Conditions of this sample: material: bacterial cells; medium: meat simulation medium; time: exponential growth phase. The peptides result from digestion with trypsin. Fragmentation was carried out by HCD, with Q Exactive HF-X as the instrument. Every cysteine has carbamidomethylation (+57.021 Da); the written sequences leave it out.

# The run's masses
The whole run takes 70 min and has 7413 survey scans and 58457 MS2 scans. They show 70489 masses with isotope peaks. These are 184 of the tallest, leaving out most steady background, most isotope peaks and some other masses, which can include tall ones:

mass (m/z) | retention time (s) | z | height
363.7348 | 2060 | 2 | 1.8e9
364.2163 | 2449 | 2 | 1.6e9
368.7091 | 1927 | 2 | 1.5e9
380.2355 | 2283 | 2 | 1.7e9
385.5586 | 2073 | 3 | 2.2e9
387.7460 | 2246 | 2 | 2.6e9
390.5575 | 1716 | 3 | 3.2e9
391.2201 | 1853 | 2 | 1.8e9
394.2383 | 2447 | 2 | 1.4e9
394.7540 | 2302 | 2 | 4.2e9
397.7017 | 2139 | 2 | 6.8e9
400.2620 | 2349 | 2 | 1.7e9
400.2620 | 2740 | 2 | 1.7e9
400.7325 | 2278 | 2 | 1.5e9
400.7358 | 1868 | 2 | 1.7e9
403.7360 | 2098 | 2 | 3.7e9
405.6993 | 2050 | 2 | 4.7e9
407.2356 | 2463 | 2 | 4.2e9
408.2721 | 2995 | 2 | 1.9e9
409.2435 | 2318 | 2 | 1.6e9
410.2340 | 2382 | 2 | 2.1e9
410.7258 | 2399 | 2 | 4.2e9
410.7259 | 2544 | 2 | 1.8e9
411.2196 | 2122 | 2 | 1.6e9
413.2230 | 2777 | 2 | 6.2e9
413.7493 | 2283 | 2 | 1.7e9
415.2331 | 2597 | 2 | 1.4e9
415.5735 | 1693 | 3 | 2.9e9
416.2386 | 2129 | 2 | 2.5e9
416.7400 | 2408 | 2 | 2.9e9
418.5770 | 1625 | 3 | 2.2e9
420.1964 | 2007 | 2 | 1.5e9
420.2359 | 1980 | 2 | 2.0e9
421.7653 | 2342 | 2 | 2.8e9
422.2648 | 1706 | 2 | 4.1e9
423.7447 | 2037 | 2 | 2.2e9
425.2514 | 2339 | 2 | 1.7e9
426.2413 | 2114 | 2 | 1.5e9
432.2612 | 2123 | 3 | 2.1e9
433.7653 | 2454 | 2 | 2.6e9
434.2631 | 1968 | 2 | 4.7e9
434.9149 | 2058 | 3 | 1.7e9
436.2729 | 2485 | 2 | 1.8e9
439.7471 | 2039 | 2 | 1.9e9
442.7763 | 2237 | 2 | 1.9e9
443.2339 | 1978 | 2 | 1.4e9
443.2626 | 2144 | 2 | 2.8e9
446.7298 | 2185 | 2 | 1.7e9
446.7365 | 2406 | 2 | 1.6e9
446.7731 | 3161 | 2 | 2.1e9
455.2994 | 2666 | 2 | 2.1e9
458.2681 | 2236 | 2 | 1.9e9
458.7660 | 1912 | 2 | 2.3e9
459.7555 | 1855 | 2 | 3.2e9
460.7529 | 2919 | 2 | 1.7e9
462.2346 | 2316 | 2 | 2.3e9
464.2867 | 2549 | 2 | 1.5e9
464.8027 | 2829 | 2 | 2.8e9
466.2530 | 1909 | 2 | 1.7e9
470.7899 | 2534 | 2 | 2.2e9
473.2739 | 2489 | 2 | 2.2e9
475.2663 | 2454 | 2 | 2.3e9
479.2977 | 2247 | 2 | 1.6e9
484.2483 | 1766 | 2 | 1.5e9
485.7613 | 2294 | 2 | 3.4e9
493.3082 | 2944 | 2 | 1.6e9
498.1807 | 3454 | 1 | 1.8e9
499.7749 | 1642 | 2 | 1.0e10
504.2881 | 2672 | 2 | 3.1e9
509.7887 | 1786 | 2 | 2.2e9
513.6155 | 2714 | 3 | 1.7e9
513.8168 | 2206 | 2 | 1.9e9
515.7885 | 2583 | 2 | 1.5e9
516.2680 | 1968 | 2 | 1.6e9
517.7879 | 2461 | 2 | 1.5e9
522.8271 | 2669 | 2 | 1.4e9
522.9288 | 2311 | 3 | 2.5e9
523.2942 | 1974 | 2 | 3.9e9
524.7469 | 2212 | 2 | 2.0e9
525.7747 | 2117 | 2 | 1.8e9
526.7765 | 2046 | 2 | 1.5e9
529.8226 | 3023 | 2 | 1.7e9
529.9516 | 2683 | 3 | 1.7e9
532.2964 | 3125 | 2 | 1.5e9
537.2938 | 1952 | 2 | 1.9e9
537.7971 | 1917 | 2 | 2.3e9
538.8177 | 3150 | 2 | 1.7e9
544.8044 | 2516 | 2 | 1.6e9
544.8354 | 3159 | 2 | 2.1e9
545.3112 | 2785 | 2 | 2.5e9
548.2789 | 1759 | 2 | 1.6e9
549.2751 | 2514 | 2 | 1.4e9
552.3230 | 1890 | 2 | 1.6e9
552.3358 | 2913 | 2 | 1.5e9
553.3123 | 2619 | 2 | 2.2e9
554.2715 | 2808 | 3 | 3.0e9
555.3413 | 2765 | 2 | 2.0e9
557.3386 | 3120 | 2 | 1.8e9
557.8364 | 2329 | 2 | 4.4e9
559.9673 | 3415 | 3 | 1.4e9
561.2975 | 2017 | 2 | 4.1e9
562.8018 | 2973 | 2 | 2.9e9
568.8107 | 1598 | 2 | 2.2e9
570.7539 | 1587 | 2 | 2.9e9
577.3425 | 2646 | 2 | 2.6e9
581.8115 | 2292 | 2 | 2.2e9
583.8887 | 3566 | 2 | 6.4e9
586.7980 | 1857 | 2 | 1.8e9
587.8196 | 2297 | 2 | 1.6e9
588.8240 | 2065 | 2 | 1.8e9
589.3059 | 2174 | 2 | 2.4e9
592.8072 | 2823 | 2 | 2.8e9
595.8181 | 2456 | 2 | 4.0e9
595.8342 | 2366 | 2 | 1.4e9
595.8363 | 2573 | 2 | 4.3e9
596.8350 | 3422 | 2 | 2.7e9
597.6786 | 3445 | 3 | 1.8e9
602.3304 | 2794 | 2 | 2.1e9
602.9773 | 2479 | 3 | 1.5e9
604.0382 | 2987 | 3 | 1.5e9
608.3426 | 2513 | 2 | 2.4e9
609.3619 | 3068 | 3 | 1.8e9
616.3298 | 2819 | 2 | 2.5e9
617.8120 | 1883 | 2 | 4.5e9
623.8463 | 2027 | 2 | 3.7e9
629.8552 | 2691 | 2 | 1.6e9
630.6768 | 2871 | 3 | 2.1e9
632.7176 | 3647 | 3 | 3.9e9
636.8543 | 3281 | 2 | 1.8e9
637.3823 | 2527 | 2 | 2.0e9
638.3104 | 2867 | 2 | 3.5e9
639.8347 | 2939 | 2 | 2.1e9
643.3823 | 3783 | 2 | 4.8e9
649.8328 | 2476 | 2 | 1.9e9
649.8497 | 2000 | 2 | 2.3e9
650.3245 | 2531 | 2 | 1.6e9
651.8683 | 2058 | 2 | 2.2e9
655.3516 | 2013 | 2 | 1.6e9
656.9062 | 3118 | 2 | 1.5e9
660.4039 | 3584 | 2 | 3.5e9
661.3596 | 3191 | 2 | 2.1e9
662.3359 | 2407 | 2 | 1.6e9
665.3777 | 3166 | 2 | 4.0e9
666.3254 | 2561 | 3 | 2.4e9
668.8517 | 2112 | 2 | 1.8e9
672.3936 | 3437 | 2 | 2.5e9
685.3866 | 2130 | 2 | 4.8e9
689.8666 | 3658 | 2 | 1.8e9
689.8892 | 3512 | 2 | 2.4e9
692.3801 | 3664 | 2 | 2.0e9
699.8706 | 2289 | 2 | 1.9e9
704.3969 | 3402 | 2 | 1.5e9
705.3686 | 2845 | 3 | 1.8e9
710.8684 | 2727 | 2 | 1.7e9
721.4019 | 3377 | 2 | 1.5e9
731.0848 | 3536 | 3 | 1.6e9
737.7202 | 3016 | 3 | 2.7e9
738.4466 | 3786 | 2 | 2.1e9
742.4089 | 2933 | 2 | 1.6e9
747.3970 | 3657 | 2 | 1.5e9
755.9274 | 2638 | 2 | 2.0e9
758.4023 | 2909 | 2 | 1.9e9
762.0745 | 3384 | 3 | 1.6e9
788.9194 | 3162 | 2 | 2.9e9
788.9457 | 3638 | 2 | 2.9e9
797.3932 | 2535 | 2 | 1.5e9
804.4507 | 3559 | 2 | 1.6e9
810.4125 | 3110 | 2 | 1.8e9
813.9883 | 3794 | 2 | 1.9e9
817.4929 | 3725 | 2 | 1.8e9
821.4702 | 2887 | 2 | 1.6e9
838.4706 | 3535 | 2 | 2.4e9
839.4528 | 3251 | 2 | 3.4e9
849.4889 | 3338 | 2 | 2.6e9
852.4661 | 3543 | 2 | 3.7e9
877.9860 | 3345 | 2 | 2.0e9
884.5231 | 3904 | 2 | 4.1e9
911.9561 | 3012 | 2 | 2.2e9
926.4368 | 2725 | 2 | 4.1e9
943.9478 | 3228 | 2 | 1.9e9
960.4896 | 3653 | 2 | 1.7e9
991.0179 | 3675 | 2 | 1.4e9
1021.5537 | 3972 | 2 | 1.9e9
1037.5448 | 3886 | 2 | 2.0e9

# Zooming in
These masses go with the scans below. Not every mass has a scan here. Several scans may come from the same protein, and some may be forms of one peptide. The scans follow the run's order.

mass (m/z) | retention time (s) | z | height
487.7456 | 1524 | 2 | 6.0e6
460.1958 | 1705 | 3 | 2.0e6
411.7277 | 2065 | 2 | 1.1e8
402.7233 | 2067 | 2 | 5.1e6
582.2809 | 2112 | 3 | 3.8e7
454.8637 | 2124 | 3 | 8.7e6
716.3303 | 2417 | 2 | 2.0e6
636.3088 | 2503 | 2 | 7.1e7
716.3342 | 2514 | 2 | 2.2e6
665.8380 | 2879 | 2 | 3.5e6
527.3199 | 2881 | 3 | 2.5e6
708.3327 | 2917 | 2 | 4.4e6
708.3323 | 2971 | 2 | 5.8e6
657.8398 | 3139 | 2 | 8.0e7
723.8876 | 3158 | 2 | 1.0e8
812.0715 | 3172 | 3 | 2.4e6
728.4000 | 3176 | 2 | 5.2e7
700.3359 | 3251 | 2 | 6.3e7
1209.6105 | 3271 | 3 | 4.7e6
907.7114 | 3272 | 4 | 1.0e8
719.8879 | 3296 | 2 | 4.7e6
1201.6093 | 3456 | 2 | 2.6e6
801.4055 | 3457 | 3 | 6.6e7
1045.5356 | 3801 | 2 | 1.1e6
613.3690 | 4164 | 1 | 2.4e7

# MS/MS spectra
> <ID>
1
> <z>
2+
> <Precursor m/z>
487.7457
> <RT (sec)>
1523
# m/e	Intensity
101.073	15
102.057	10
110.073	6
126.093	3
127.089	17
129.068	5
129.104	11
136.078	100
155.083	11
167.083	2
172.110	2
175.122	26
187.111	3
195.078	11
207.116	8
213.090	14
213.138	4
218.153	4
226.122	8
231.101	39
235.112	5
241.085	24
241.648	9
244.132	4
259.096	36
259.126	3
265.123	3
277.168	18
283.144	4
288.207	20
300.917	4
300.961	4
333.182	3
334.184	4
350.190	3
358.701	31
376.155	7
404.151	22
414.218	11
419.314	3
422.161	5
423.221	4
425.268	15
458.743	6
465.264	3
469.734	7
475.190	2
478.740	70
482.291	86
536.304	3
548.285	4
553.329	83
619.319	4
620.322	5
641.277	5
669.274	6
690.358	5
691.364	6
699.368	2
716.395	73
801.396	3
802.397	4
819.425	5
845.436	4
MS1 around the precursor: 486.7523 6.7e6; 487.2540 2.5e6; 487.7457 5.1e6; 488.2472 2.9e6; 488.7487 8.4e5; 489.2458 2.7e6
Possible sequences:
  EEYAGHIR (99%)
Protein: Valine--tRNA ligase (valS, A0A291C1F8)
Interpreted peaks: y1 175.122; y2 288.207; y3 425.268; y4 482.291; y4 2+ 241.648; y5 553.329; y5 2+ 277.168; y6 716.395; y6 2+ 358.701; y7 845.436; y7 2+ 423.221; b2 259.096; b3 422.161; y4-NH3 465.264; y5-NH3 536.304; y6-NH3 699.368; y6-NH3 2+ 350.190; y7-H2O 2+ 414.218; b2-H2O 241.085; b3-H2O 404.151; b4-H2O 475.190; b6-H2O 669.274; a1 102.057; a2 231.101; p-H2O 2+ 478.740; int. AG-CO 101.073; int. AG 129.068; int. YA-CO 207.116; int. YA 235.112; H immonium 110.073; Y immonium 136.078

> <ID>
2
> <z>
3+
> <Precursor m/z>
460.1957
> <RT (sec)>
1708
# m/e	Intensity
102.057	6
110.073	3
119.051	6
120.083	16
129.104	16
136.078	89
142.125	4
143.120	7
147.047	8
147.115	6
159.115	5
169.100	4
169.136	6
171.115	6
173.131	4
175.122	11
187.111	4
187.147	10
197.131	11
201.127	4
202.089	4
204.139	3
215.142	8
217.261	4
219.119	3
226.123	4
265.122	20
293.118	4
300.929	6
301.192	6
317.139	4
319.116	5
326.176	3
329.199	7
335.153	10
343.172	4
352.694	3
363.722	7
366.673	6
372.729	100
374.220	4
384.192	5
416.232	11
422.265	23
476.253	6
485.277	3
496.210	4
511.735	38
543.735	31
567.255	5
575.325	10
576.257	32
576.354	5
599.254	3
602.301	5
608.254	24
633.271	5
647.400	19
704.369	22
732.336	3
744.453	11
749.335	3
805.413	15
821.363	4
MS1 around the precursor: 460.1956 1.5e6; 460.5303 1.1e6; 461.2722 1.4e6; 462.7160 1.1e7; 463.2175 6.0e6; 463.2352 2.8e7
Possible sequences:
  YEGM(ox)DRFECR (99%)
Protein: Valine--tRNA ligase (valS, A0A291C1F8)
Interpreted peaks: y1 175.122; y2 335.153; y5 2+ 384.192; y8 2+ 543.735; y9 2+ 608.254; b2 293.118; y8-CH4SO 2+ 511.735; y9-CH4SO 2+ 576.257; y9-H2O 2+ 599.254; a2 265.122; E immonium 102.057; F immonium 120.083; Y immonium 136.078

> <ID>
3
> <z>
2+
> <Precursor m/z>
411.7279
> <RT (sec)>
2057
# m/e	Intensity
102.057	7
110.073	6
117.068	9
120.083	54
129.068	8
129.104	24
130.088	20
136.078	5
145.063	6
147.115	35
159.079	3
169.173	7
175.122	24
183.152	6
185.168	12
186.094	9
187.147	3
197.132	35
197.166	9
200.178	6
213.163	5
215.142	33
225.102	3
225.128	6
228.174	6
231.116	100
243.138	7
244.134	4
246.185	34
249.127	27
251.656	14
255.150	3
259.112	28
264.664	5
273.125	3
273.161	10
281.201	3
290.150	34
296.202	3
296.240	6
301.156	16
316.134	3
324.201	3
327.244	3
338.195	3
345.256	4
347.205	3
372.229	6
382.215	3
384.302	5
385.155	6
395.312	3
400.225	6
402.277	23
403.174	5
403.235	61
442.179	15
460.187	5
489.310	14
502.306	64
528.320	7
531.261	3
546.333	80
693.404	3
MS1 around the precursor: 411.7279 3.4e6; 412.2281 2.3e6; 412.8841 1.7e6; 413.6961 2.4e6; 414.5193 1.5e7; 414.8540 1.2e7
Possible sequences:
  EFGSGVVK (99%)
Protein: Valine--tRNA ligase (valS, A0A291C1F8)
Interpreted peaks: y1 147.115; y2 246.185; y3 345.256; y4 402.277; y5 489.310; y6 546.333; y7 693.404; y7 2+ 347.205; y1-H2O 129.104; y1-NH3 130.088; y2-H2O 228.174; y3-H2O 327.244; y6-H2O 528.320; y6-H2O 2+ 264.664; b2-H2O 259.112; b3-H2O 316.134; b5-H2O 460.187; a1 102.057; a2 249.127; int. SGV 244.134; int. GSGV 301.156; F immonium 120.083

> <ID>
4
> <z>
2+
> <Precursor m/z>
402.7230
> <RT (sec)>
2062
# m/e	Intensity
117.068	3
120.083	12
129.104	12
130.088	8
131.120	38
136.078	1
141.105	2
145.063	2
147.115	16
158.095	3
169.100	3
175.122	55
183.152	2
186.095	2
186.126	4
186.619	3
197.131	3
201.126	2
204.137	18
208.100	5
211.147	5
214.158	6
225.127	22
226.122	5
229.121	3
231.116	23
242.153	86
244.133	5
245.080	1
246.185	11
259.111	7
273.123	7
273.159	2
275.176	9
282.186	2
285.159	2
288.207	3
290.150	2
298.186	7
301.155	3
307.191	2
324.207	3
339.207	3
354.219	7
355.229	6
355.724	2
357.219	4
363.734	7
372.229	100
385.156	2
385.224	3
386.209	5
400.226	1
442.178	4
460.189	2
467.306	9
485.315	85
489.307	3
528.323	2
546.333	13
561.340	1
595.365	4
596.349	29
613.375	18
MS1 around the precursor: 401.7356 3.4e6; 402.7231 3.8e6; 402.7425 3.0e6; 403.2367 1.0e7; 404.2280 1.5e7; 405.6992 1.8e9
Possible sequences:
  (pyro)-EFGSGVVK (40%)
Protein: Valine--tRNA ligase (valS, A0A291C1F8), if the peptide is right
Interpreted peaks: y1 147.115; y2 246.185; y5 489.307; y6 546.333; b2 259.111; b5 460.189; y1-H2O 129.104; y1-NH3 130.088; y6-H2O 528.323; b4-H2O 385.156; b5-H2O 442.178; a2 231.116; F immonium 120.083

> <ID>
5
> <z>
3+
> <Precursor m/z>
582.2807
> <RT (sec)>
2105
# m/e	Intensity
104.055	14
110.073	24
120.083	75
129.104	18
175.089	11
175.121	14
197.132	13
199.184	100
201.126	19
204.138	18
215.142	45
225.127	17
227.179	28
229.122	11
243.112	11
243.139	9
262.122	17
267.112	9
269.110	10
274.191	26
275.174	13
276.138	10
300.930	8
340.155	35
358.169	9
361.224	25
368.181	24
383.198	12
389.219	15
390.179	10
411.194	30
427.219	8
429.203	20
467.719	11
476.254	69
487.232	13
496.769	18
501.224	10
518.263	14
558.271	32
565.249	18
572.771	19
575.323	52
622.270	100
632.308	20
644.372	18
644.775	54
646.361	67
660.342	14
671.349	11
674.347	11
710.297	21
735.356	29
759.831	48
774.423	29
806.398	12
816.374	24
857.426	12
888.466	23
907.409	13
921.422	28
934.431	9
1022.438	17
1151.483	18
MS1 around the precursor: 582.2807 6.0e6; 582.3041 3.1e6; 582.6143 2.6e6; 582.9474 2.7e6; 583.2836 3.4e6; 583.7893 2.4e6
Possible sequences:
  IIVMHEDGSMNENAGK (99%)
Protein: Valine--tRNA ligase (valS, A0A291C1F8)
Interpreted peaks: y2 204.138; y3 275.174; y4 389.219; y5 518.263; y6 632.308; y9 907.409; y10 1022.438; y11 1151.483; y12 2+ 644.775; y13 2+ 710.297; y14 2+ 759.831; y15 2+ 816.374; b2 227.179; y1-H2O 129.104; a2 199.184; int. NAG 243.112; int. VMH 368.181; M immonium 104.055; H immonium 110.073

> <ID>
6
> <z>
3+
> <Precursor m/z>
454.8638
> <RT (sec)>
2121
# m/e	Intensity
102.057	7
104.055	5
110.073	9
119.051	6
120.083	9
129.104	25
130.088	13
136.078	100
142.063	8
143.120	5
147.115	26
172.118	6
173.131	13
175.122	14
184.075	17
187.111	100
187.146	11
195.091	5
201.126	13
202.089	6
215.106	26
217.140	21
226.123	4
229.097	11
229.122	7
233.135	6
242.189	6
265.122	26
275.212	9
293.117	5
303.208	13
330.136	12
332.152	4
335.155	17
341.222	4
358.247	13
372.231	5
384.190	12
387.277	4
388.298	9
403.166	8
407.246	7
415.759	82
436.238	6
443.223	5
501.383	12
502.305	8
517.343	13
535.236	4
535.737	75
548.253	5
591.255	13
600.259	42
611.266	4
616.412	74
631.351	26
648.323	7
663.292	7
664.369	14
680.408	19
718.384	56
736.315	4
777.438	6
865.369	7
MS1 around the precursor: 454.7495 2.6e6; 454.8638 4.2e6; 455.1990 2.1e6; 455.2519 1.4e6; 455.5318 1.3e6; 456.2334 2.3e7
Relative to scan 2, the neutral mass is about 16.00 Da lighter. Shared peaks include scan 2's b2, y1, y2 and y5 2+. Shifted by that mass, divided by the ion's charge: that scan's y8 2+ to 535.737, y9 2+ to 600.259.
Possible sequences:
  YEGMDRFECR (99%)
Protein: Valine--tRNA ligase (valS, A0A291C1F8)
Interpreted peaks: y1 175.122; y2 335.155; y4 611.266; y5 2+ 384.190; y8 2+ 535.737; y9 2+ 600.259; b2 293.117; y6-NH3 865.369; y9-H2O 2+ 591.255; a2 265.122; int. DRFE 548.253; E immonium 102.057; M immonium 104.055; F immonium 120.083; Y immonium 136.078

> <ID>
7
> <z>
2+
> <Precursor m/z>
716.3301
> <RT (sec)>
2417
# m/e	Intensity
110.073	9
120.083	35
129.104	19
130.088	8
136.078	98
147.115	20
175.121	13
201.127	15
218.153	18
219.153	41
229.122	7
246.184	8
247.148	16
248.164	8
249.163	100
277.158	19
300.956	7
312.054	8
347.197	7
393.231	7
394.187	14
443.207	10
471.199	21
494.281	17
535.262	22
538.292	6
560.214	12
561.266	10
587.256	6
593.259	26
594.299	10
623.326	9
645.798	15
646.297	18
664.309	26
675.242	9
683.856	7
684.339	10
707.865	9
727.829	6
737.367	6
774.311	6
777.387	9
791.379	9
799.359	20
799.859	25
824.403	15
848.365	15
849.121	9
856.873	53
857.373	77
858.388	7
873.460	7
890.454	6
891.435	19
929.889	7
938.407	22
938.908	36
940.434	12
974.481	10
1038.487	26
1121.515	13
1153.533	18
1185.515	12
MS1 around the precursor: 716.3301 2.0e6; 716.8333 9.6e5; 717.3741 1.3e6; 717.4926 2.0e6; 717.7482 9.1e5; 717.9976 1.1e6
Possible sequences:
  FVM(ox)M(ox)NIEGMEAK (99%)
Protein: Valine--tRNA ligase (valS, A0A291C1F8)
Interpreted peaks: y1 147.115; y2 218.153; y3 347.197; y5 535.262; y6 664.309; y7 777.387; y8 891.435; y10 1185.515; y10 2+ 593.259; b2 247.148; b3 394.187; y1-H2O 129.104; y1-NH3 130.088; y2-NH3 201.127; y6-H2O 646.297; y9-CH4SO 974.481; y10-CH4SO 1121.515; a2 219.153; F immonium 120.083

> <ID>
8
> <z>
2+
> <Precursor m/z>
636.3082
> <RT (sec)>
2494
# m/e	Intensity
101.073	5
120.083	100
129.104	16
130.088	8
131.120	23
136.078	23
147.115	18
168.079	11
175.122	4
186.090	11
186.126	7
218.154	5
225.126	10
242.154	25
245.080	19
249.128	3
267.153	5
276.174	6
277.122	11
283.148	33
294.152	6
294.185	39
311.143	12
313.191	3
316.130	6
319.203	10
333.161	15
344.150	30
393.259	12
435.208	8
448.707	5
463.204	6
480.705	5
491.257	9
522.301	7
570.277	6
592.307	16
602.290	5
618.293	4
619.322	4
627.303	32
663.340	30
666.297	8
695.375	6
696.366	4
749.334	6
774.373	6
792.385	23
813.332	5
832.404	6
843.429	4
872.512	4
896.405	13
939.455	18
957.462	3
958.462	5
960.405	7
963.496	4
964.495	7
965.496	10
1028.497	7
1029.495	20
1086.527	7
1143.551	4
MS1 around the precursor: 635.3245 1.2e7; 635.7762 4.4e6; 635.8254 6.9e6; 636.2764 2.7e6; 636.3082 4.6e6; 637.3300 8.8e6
Possible sequences:
  QGFFEATGDTAK (99%)
Protein: Valine--tRNA ligase (valS, A0A291C1F8)
Interpreted peaks: y1 147.115; y2 218.154; y3 319.203; y5 491.257; y6 592.307; y7 663.340; y8 792.385; y9 939.455; y10 1086.527; y11 1143.551; b2 186.090; b3 333.161; y1-H2O 129.104; y1-NH3 130.088; y8-H2O 774.373; b2-H2O 168.079; b3-NH3 316.130; b4-NH3 463.204; a1 101.073; p-H2O 2+ 627.303; F immonium 120.083

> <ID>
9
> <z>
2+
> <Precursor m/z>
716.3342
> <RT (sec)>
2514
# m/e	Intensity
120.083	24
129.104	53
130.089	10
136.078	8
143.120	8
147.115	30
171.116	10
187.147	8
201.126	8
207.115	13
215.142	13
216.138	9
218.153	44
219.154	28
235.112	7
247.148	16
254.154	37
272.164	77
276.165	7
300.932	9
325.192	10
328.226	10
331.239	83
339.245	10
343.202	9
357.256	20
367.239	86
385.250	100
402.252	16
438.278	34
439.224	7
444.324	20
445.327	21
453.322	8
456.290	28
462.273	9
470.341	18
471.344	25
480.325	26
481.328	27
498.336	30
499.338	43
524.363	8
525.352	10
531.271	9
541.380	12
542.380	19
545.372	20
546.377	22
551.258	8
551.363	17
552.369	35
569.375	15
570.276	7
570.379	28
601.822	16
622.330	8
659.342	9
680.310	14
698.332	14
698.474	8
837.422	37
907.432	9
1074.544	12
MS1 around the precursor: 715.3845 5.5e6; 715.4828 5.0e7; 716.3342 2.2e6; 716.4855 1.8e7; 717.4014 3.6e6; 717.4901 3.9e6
Same precursor as scan 7, but 2 min later. A modification may sit on another residue here, which would move the fragments between the two sites. Recurring here: scan 7's b2, y1 and y2.
Possible sequences:
  FVMM(ox)NIEGM(ox)EAK (75%)
  FVM(ox)MNIEGM(ox)EAK (15%)
Protein: Valine--tRNA ligase (valS, A0A291C1F8)
Interpreted peaks under the best match: y1 147.115; y2 218.153; y5 551.258; y8 907.432; b2 247.148; y1-H2O 129.104; y1-NH3 130.089; y2-NH3 201.126; a2 219.154; F immonium 120.083

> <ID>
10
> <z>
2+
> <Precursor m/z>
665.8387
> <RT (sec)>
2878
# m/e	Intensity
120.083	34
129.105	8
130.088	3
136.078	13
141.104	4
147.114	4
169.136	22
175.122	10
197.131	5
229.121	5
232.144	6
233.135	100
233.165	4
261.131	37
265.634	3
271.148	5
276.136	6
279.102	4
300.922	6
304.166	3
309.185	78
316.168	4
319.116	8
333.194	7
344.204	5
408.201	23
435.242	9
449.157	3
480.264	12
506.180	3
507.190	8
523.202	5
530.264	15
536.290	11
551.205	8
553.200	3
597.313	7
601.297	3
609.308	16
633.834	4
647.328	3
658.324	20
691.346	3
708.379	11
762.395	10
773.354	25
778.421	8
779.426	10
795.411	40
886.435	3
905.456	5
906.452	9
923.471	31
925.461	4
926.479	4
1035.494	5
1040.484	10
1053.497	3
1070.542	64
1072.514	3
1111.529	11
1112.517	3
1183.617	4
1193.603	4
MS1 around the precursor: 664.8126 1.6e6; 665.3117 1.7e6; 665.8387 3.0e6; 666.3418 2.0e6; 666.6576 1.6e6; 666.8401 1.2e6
Possible sequences:
  M(ox)IFQSVEFTGR (99%)
Protein: Valine--tRNA ligase (valS, A0A291C1F8)
Interpreted peaks: y1 175.122; y2 232.144; y3 333.194; y4 480.264; y5 609.308; y6 708.379; y7 795.411; y8 923.471; y9 1070.542; y10 1183.617; b2 261.131; b3 408.201; y3-NH3 316.168; y6-NH3 691.346; y8-H2O 905.456; y8-NH3 906.452; b2-CH4SO 197.131; b3-CH4SO 344.204; a2 233.135; p-CH4SO 2+ 633.834; int. VE 229.121; int. FQ 276.136; F immonium 120.083
Likely co-fragmented peptide: KGFAEASAYDAIDGAPEER [z=3] - y2 304.166; y4 530.264; y6 658.324; y7 773.354; y8 886.435; b9 925.461; b10 1040.484; b11 1111.529

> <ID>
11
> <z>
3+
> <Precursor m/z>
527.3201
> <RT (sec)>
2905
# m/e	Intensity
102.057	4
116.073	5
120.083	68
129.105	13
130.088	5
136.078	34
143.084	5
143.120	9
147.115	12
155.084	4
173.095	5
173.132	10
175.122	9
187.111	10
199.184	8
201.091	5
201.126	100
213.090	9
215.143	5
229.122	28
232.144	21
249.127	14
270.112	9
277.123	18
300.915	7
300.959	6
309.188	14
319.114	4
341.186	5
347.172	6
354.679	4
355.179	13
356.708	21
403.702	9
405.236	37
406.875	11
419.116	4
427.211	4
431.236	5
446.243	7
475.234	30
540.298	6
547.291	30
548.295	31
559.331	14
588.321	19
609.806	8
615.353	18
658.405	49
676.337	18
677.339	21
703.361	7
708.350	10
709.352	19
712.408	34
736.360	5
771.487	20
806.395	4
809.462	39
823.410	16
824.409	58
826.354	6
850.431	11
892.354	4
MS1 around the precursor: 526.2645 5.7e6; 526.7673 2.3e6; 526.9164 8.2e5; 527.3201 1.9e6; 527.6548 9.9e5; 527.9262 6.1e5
Possible sequences:
  KPFSVVIPPPNVTGK (90%)
Protein: Valine--tRNA ligase (valS, A0A291C1F8)
Interpreted peaks: y1 147.115; y6 615.353; y7 712.408; y7 2+ 356.708; y8 809.462; y8 2+ 405.236; b5 559.331; b6 658.405; b7 771.487; y1-H2O 129.105; y1-NH3 130.088; y2-NH3 187.111; int. PFSV 431.236; F immonium 120.083
Likely co-fragmented peptide: DIFETVDGR [z=2] - y1 175.122; b2 229.122; y2 232.144; y3 347.172; y4 446.243; y5 547.291; y6 676.337; y7 823.410

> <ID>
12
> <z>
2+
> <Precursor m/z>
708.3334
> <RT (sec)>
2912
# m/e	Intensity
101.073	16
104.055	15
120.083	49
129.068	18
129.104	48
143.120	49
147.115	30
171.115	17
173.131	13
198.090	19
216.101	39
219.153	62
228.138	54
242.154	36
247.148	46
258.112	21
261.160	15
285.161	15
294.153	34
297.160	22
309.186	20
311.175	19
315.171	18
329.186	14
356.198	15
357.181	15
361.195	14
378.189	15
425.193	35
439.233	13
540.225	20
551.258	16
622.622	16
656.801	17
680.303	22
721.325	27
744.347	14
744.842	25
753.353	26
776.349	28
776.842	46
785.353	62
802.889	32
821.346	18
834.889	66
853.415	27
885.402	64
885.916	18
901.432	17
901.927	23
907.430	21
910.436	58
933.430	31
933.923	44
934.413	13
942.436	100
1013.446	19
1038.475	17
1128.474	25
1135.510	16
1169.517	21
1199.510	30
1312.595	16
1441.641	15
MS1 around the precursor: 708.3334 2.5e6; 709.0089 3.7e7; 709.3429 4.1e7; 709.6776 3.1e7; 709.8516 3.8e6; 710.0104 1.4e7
Against scan 7, this peptide measures about 15.99 Da lighter. Recurring here: that scan's b2 and y1. Shifted by that mass: that scan's b3 to 378.189, y10 to 1169.517.
Possible sequences:
  FVMMNIEGM(ox)EAK (99%)
Protein: Valine--tRNA ligase (valS, A0A291C1F8)
Interpreted peaks: y1 147.115; y5 551.258; y6 680.303; y8 907.430; y9 1038.475; y10 1169.517; b2 247.148; b3 378.189; y1-H2O 129.104; y3-H2O 329.186; a2 219.153; M immonium 104.055; F immonium 120.083
Likely co-fragmented peptide: AGINTVQELADKSEEDMM(ox)K [z=3] - b2 129.068; b3 242.154; y2 294.153; b4 356.198; y3 425.193; y4 540.225; y8 1013.446; y9 1128.474; y10 1199.510; y11 1312.595; y12 1441.641

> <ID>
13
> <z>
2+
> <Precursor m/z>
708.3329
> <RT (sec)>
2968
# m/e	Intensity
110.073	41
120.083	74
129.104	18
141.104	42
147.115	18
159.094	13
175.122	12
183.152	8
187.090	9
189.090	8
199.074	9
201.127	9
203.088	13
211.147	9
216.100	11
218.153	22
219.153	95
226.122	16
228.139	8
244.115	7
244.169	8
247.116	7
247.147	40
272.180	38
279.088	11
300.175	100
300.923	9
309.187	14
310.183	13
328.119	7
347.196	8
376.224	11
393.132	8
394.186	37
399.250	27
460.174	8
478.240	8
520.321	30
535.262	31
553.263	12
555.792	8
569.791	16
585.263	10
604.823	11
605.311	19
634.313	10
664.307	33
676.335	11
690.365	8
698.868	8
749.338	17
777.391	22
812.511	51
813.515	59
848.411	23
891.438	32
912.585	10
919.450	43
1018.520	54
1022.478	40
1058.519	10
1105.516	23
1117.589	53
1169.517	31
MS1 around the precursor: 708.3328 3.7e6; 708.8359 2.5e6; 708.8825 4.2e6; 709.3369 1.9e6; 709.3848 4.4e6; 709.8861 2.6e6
The same precursor as scan 12. A modification may sit on another residue here, which would move the fragments between the two sites. Shared peaks include scan 12's b2, y1 and y10.
Possible sequences:
  FVM(ox)MNIEGMEAK (99%)
Protein: Valine--tRNA ligase (valS, A0A291C1F8)
Interpreted peaks: y1 147.115; y2 218.153; y3 347.196; y4 478.240; y5 535.262; y6 664.307; y7 777.391; y8 891.438; y9 1022.478; y10 1169.517; y10 2+ 585.263; b2 247.147; b3 394.186; y1-H2O 129.104; y2-NH3 201.127; y10-CH4SO 1105.516; y10-CH4SO 2+ 553.263; a2 219.153; p-CH4SO 2+ 676.335; int. M(ox)MN 393.132; F immonium 120.083
Likely co-fragmented peptide: IWVVAVDEETQK [z=2] - b2 300.175; y3 376.224; y5 634.313; y6 749.338; y7 848.411; y8 919.450; y9 1018.520; y10 1117.589

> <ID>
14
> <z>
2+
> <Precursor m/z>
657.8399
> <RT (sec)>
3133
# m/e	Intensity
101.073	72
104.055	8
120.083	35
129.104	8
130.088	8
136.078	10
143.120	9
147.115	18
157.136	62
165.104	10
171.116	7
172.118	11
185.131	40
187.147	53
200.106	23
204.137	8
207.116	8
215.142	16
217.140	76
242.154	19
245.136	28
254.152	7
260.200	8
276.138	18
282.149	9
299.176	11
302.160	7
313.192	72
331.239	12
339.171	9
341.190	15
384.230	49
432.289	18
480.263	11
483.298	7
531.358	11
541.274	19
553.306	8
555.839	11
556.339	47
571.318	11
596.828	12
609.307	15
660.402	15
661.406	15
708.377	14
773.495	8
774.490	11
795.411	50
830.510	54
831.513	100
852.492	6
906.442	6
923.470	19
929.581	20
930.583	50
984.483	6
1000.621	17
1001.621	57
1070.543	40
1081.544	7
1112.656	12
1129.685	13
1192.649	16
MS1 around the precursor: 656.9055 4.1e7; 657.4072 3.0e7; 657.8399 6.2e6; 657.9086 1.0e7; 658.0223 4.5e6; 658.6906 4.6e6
Relative to scan 10, this peptide measures about 16.00 Da lighter. Recurring here: scan 10's y4, y5, y6, y7, y8 and y9. Shifted by that mass: that scan's b2 to 245.136.
Possible sequences:
  MIFQSVEFTGR (99%)
Protein: Valine--tRNA ligase (valS, A0A291C1F8)
Interpreted peaks: y4 480.263; y5 609.307; y6 708.377; y7 795.411; y8 923.470; y9 1070.543; b2 245.136; y8-NH3 906.442; a2 217.140; Q immonium 101.073; M immonium 104.055; F immonium 120.083
Likely co-fragmented peptide: ALQAVGLEVTAIK [z=2] - y1 147.115; b2 185.131; y2 260.200; b3 313.192; y3 331.239; b4 384.230; y4 432.289; b5 483.298; y5 531.358; y6 660.402; y8 830.510; y9 929.581; y10 1000.621

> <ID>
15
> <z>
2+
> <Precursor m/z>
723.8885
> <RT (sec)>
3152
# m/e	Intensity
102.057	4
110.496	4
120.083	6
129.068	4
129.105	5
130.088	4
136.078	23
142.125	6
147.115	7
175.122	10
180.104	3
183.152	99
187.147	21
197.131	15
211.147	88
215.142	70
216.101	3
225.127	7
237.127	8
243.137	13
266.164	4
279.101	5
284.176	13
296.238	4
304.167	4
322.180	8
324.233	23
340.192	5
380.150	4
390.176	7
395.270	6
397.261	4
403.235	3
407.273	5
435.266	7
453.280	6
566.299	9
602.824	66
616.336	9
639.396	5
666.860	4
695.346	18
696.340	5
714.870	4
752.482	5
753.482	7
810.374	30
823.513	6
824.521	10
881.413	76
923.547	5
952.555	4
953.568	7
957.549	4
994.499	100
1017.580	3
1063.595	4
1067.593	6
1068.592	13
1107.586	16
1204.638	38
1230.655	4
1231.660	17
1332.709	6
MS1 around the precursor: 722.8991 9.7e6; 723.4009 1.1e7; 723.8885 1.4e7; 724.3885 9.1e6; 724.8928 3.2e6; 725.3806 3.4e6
Possible sequences:
  EIPIIADEYVER (99%)
Protein: Valine--tRNA ligase (valS, A0A291C1F8)
Interpreted peaks: y1 175.122; y2 304.167; y3 403.235; y4 566.299; y5 695.346; y6 810.374; y7 881.413; y8 994.499; y9 1107.586; y10 1204.638; y10 2+ 602.824; b2 243.137; b3 340.192; b4 453.280; b2-H2O 225.127; b3-H2O 322.180; b4-H2O 435.266; a1 102.057; a2 215.142; int. IP-CO 183.152; int. IP 211.147; int. IPI 324.233; int. PIIA 395.270; Y immonium 136.078
Likely co-fragmented peptide: ITYDEAIELLHK [z=2] - y1 147.115; y2 284.176; y3 397.261; y5 639.396; y6 752.482; y7 823.513; y8 952.555; y9 1067.593; y10 1230.655

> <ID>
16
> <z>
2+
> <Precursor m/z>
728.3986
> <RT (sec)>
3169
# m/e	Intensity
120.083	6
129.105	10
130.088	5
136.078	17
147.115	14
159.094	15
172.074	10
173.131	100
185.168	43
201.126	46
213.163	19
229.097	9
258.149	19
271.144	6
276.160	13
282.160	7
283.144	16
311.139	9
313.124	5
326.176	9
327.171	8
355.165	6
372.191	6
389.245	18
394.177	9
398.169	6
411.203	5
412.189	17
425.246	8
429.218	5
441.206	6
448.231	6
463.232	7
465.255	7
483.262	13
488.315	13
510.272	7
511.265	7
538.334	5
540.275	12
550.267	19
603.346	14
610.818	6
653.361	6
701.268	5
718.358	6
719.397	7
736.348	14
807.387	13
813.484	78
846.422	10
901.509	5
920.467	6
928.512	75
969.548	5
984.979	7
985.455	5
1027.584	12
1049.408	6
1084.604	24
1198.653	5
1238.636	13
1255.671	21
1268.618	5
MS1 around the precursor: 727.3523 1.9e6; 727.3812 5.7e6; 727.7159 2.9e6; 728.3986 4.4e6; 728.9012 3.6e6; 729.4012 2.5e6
Possible sequences:
  SLGNGVDPIDVIEK (99%)
Protein: Valine--tRNA ligase (valS, A0A291C1F8)
Interpreted peaks: y1 147.115; y2 276.160; y3 389.245; y4 488.315; y5 603.346; y7 813.484; y8 928.512; y9 1027.584; y10 1084.604; y11 1198.653; y12 1255.671; b2 201.126; b3 258.149; b4 372.191; b5 429.218; y1-H2O 129.105; y1-NH3 130.088; y12-NH3 1238.636; b4-NH3 355.165; b5-H2O 411.203; b5-NH3 412.189; b6-H2O 510.272; a2 173.131; p-H2O 2+ 719.397; int. GN 172.074; int. VI-CO 185.168; int. VI 213.163; int. GNG 229.097; int. NGV 271.144; int. DPI 326.176; int. VDPI 425.246; int. DPID 441.206; int. PIDVI 538.334

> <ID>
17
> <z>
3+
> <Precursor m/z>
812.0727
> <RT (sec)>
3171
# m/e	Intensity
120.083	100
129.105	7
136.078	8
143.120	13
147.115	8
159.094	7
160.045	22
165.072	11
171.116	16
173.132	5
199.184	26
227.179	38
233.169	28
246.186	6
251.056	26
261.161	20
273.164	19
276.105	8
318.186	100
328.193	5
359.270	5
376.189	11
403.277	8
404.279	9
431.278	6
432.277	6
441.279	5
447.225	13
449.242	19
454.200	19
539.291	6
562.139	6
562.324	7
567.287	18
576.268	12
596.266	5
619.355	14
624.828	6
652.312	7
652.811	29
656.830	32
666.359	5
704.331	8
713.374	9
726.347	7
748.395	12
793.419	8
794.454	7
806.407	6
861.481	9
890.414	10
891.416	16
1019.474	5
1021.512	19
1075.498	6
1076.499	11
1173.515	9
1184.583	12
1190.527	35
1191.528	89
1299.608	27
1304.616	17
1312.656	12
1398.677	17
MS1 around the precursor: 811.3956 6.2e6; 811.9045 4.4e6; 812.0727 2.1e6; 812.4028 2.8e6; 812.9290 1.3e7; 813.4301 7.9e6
Possible sequences:
  M(ox)QGYDVLWLPGM(ox)DHAGIATQAK (60%)
Protein: Valine--tRNA ligase (valS, A0A291C1F8), if the peptide is right
Interpreted peaks: y1 147.115; y13 1312.656; y13 2+ 656.830; y14 2+ 713.374; y15 2+ 806.407; b2 276.105; y1-H2O 129.105; y13-CH4SO 2+ 624.828; Y immonium 136.078; W immonium 159.094

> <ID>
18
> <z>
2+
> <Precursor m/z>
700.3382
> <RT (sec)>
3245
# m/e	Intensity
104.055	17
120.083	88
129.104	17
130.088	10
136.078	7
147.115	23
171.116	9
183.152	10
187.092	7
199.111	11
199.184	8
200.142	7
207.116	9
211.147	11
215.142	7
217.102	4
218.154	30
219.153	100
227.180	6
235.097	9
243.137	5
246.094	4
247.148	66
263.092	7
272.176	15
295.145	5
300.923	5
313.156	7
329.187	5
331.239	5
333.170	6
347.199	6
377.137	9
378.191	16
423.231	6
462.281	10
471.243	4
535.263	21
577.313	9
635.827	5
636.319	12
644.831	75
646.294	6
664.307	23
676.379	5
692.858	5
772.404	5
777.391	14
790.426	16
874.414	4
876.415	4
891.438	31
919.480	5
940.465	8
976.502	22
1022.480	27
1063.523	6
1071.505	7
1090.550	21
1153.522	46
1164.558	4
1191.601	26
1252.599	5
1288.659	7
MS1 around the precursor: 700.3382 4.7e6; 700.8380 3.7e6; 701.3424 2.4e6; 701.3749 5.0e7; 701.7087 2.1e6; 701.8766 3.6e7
Compared with scan 13, the neutral mass is about 15.99 Da lighter. The peaks in common include that scan's y1, y2, y3, y5, y6, y7, y8 and y9. Moved by the same mass: that scan's b3 to 378.191, y10 to 1153.522.
Possible sequences:
  FVMMNIEGMEAK (99%)
Protein: Valine--tRNA ligase (valS, A0A291C1F8)
Interpreted peaks: y1 147.115; y2 218.154; y3 347.199; y5 535.263; y6 664.307; y7 777.391; y8 891.438; y9 1022.480; y10 1153.522; y11 1252.599; b2 247.148; b3 378.191; y1-H2O 129.104; y1-NH3 130.088; y2-H2O 200.142; y3-H2O 329.187; y6-H2O 646.294; y8-NH3 874.414; a2 219.153; int. IE-CO 215.142; int. MM-CO 235.097; int. IE 243.137; int. MN 246.094; int. MM 263.092; int. MMN 377.137; M immonium 104.055; F immonium 120.083

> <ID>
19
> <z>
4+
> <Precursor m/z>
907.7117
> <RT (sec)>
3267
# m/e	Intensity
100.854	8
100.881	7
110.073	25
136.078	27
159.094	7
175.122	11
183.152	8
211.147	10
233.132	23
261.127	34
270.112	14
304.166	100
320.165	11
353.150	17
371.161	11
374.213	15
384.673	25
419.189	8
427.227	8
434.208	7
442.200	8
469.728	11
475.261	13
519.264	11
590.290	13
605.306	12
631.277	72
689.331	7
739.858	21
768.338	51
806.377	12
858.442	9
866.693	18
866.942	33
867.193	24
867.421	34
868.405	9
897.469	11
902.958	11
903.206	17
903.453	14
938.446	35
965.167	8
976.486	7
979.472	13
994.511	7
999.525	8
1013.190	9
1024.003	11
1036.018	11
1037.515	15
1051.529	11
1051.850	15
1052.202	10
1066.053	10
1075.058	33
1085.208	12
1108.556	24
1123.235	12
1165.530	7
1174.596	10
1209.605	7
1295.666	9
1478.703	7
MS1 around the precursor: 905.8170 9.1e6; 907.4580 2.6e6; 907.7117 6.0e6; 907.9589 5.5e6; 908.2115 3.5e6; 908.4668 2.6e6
Possible sequences:
  YPLTDGSGFLEVATTRPETIPGDTAVAVHPDDER at M+1 (99%)
Protein: Valine--tRNA ligase (valS, A0A291C1F8)
Interpreted peaks: y1 175.122; y2 304.166; y5 631.277; y6 768.338; y6 2+ 384.673; y7 2+ 434.208; y8 938.446; y8 2+ 469.728; y9 1037.515; y9 2+ 519.264; y10 1108.556; y11 1209.605; y11 2+ 605.306; y14 1478.703; y14 2+ 739.858; y22 2+ 1174.596; y27 3+ 965.167; y29 3+ 1013.190; y31 3+ 1085.208; y33 4+ 866.693; b2 261.127; b3 374.213; b4 475.261; b5 590.290; b10 1051.529; b20 2+ 1075.058; b25 2+ 1295.666; b29 3+ 999.525; b20-H2O 2+ 1066.053; a2 233.132; p-H2O 4+ 902.958; p-NH3 4+ 903.206; int. PL-CO 183.152; int. PL 211.147; int. PGD 270.112; int. PGDT 371.161; int. PLTD 427.227; int. PGDTA 442.200; H immonium 110.073; Y immonium 136.078; y33 4+ M+1 866.942; y33 4+ M+2 867.193; p-NH3 4+ M+1 903.453

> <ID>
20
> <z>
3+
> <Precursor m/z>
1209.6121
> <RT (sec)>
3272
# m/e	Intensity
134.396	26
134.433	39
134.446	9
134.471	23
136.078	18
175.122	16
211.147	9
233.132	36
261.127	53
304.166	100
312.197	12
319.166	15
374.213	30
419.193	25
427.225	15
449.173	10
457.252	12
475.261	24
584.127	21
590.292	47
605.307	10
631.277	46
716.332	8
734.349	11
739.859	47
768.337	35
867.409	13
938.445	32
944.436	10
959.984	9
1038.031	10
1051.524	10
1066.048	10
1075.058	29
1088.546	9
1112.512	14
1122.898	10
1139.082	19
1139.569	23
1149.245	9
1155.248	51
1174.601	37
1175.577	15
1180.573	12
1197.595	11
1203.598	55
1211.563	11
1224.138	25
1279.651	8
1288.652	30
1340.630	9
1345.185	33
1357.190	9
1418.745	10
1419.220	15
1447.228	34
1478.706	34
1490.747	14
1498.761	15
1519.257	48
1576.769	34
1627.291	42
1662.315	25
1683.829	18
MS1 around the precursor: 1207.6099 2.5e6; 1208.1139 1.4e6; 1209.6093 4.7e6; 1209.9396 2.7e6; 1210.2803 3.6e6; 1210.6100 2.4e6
Possible sequences:
  YPLTDGSGFLEVATTRPETIPGDTAVAVHPDDER (99%)
Protein: Valine--tRNA ligase (valS, A0A291C1F8)
Interpreted peaks: y1 175.122; y2 304.166; y3 419.193; y5 631.277; y6 768.337; y7 867.409; y8 938.445; y11 2+ 605.307; y14 1478.706; y14 2+ 739.859; y18 2+ 959.984; y19 2+ 1038.031; y20 2+ 1088.546; y21 2+ 1139.082; y22 2+ 1174.601; y23 2+ 1224.138; y24 2+ 1288.652; y26 2+ 1418.745; y27 2+ 1447.228; y28 2+ 1490.747; y29 2+ 1519.257; y30 2+ 1576.769; y31 2+ 1627.291; y32 2+ 1683.829; y32 3+ 1122.898; y33 3+ 1155.248; b2 261.127; b3 374.213; b4 475.261; b5 590.292; b7 734.349; b10 1051.524; b11 1180.573; b20 2+ 1075.058; b26 2+ 1345.185; b29 2+ 1498.761; b32 2+ 1662.315; y24-H2O 2+ 1279.651; b4-H2O 457.252; b7-H2O 716.332; b20-H2O 2+ 1066.048; a2 233.132; p-H2O 3+ 1203.598; int. PL 211.147; int. PLT 312.197; int. PLTD 427.225; Y immonium 136.078

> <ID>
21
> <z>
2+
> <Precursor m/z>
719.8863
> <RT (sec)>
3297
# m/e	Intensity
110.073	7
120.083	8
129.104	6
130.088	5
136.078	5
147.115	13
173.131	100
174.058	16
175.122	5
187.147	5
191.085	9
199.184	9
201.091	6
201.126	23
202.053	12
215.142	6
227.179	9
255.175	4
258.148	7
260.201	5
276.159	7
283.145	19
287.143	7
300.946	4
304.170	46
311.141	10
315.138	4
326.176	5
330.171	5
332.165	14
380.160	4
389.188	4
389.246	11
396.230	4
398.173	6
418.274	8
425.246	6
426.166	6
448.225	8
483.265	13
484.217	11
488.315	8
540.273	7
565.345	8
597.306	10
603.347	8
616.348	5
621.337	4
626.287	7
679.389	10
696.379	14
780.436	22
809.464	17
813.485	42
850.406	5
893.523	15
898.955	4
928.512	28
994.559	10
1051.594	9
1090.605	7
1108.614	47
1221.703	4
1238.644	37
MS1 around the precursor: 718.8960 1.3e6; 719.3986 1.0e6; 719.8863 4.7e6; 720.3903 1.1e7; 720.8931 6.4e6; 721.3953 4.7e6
Compared with scan 16, this peptide measures about 17.02 Da lighter. Shared peaks include scan 16's b3, y1, y2, y3, y4, y5, y7 and y8. Shifted by that mass: that scan's y12 to 1238.644.
Possible sequences:
  SLGN(-nh3)GVDPIDVIEK (70%)
Protein: Valine--tRNA ligase (valS, A0A291C1F8), if the peptide is right
Interpreted peaks: y1 147.115; y2 276.159; y3 389.246; y4 488.315; y5 603.347; y7 813.485; y8 928.512; y12 1238.644; b2 201.126; b3 258.148; b7 626.287; y1-H2O 129.104; y1-NH3 130.088; a2 173.131; int. GN(-nh3)GV 311.141; int. DPI 326.176; int. VDPI 425.246

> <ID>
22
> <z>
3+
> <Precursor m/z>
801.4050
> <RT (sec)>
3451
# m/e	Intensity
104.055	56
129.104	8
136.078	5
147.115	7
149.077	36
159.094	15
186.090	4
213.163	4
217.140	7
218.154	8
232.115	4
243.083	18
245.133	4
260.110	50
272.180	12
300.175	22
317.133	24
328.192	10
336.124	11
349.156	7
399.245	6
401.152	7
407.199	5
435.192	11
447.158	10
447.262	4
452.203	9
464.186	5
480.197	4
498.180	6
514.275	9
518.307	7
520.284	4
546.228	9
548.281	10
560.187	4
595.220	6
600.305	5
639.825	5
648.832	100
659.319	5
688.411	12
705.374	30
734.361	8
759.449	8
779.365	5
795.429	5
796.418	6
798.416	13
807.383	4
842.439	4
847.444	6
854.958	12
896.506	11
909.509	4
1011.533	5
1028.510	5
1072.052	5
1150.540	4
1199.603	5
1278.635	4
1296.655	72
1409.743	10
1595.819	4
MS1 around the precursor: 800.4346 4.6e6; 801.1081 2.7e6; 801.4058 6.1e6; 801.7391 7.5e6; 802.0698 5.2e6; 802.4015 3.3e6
Possible sequences:
  MQGYDVLWLPGMDHAGIATQAK (99%)
Protein: Valine--tRNA ligase (valS, A0A291C1F8)
Interpreted peaks: y1 147.115; y2 218.154; y4 447.262; y7 688.411; y8 759.449; y9 896.506; y10 1011.533; y12 1199.603; y12 2+ 600.305; y13 1296.655; y13 2+ 648.832; y14 1409.743; y14 2+ 705.374; y15 1595.819; y15 2+ 798.416; y16 2+ 854.958; y20 2+ 1072.052; b2 260.110; b3 317.133; b4 480.197; b7 807.383; y1-H2O 129.104; y13-H2O 1278.635; y13-H2O 2+ 639.825; b2-NH3 243.083; a2 232.115; a4 452.203; int. QG 186.090; int. VL 213.163; int. LW-CO 272.180; int. LW 300.175; int. DVL 328.192; int. GYD 336.124; int. QGY 349.156; int. VLW 399.245; int. PGMD 401.152; int. GYDV 435.192; int. QGYD 464.186; int. DVLW 514.275; M immonium 104.055; Y immonium 136.078; W immonium 159.094

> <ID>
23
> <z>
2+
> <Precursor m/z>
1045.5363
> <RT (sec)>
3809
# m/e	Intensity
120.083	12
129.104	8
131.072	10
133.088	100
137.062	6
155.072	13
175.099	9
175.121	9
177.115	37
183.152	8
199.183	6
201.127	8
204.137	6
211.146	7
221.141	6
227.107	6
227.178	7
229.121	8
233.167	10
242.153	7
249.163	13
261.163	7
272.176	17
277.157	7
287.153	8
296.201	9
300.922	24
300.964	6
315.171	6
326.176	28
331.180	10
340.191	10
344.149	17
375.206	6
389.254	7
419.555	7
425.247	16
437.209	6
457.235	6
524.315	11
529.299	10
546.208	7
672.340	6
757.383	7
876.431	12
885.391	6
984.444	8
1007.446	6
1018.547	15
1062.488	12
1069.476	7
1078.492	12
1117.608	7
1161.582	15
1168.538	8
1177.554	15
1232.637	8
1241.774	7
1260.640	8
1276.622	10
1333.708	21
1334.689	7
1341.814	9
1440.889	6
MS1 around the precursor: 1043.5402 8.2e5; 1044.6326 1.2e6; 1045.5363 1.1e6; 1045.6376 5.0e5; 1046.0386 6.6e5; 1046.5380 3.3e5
Possible sequences:
  DIDLSNVTDVSDQWILTR (90%)
Protein: Valine--tRNA ligase (valS, A0A291C1F8)
Interpreted peaks: y1 175.121; y3 389.254; y8 1018.547; y9 1117.608; y10 1232.637; b2 229.121; b3 344.149; b4 457.235; b7 757.383; a2 201.127

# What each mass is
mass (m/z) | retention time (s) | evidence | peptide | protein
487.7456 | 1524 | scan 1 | EEYAGHIR | valS
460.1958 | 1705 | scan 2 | YEGM(ox)DRFECR | valS
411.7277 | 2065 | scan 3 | EFGSGVVK | valS
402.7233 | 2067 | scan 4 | (pyro)-EFGSGVVK (only a guess) | valS, if the peptide is right
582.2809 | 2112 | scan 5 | IIVMHEDGSMNENAGK | valS
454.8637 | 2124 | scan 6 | YEGMDRFECR | valS
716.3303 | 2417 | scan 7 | FVM(ox)M(ox)NIEGMEAK | valS
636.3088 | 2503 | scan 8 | QGFFEATGDTAK | valS
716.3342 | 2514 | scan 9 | FVMM(ox)NIEGM(ox)EAK (site uncertain) | valS
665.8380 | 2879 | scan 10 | M(ox)IFQSVEFTGR | valS
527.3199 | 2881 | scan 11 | KPFSVVIPPPNVTGK | valS
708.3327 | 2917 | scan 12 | FVMMNIEGM(ox)EAK | valS
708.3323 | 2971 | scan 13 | FVM(ox)MNIEGMEAK | valS
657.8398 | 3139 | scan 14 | MIFQSVEFTGR | valS
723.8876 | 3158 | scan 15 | EIPIIADEYVER | valS
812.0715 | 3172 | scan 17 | M(ox)QGYDVLWLPGM(ox)DHAGIATQAK (uncertain) | valS, if the peptide is right
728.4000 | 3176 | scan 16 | SLGNGVDPIDVIEK | valS
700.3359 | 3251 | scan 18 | FVMMNIEGMEAK | valS
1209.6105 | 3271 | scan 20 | YPLTDGSGFLEVATTRPETIPGDTAVAVHPDDER | valS
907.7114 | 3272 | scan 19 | YPLTDGSGFLEVATTRPETIPGDTAVAVHPDDER at M+1 | valS
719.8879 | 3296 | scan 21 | SLGN(-nh3)GVDPIDVIEK (uncertain) | valS, if the peptide is right
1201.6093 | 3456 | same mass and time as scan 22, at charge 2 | MQGYDVLWLPGMDHAGIATQAK | valS
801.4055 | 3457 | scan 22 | MQGYDVLWLPGMDHAGIATQAK | valS
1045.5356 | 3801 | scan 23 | DIDLSNVTDVSDQWILTR | valS
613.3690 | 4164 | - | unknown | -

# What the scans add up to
- Scans 1, 2, 3, 5, 6, 7, 8, 9, 10, 11, 12, 13, 14, 15, 16, 18, 19, 20, 22 and 23: 13 peptides of Valine--tRNA ligase (valS, A0A291C1F8). These scans cover residues 28-54, 75-96, 125-132, 208-241, 258-277, 298-323, 494-504, 527-540 and 583-612 of its 879 residues. Scans 4, 17 and 21 may belong here too.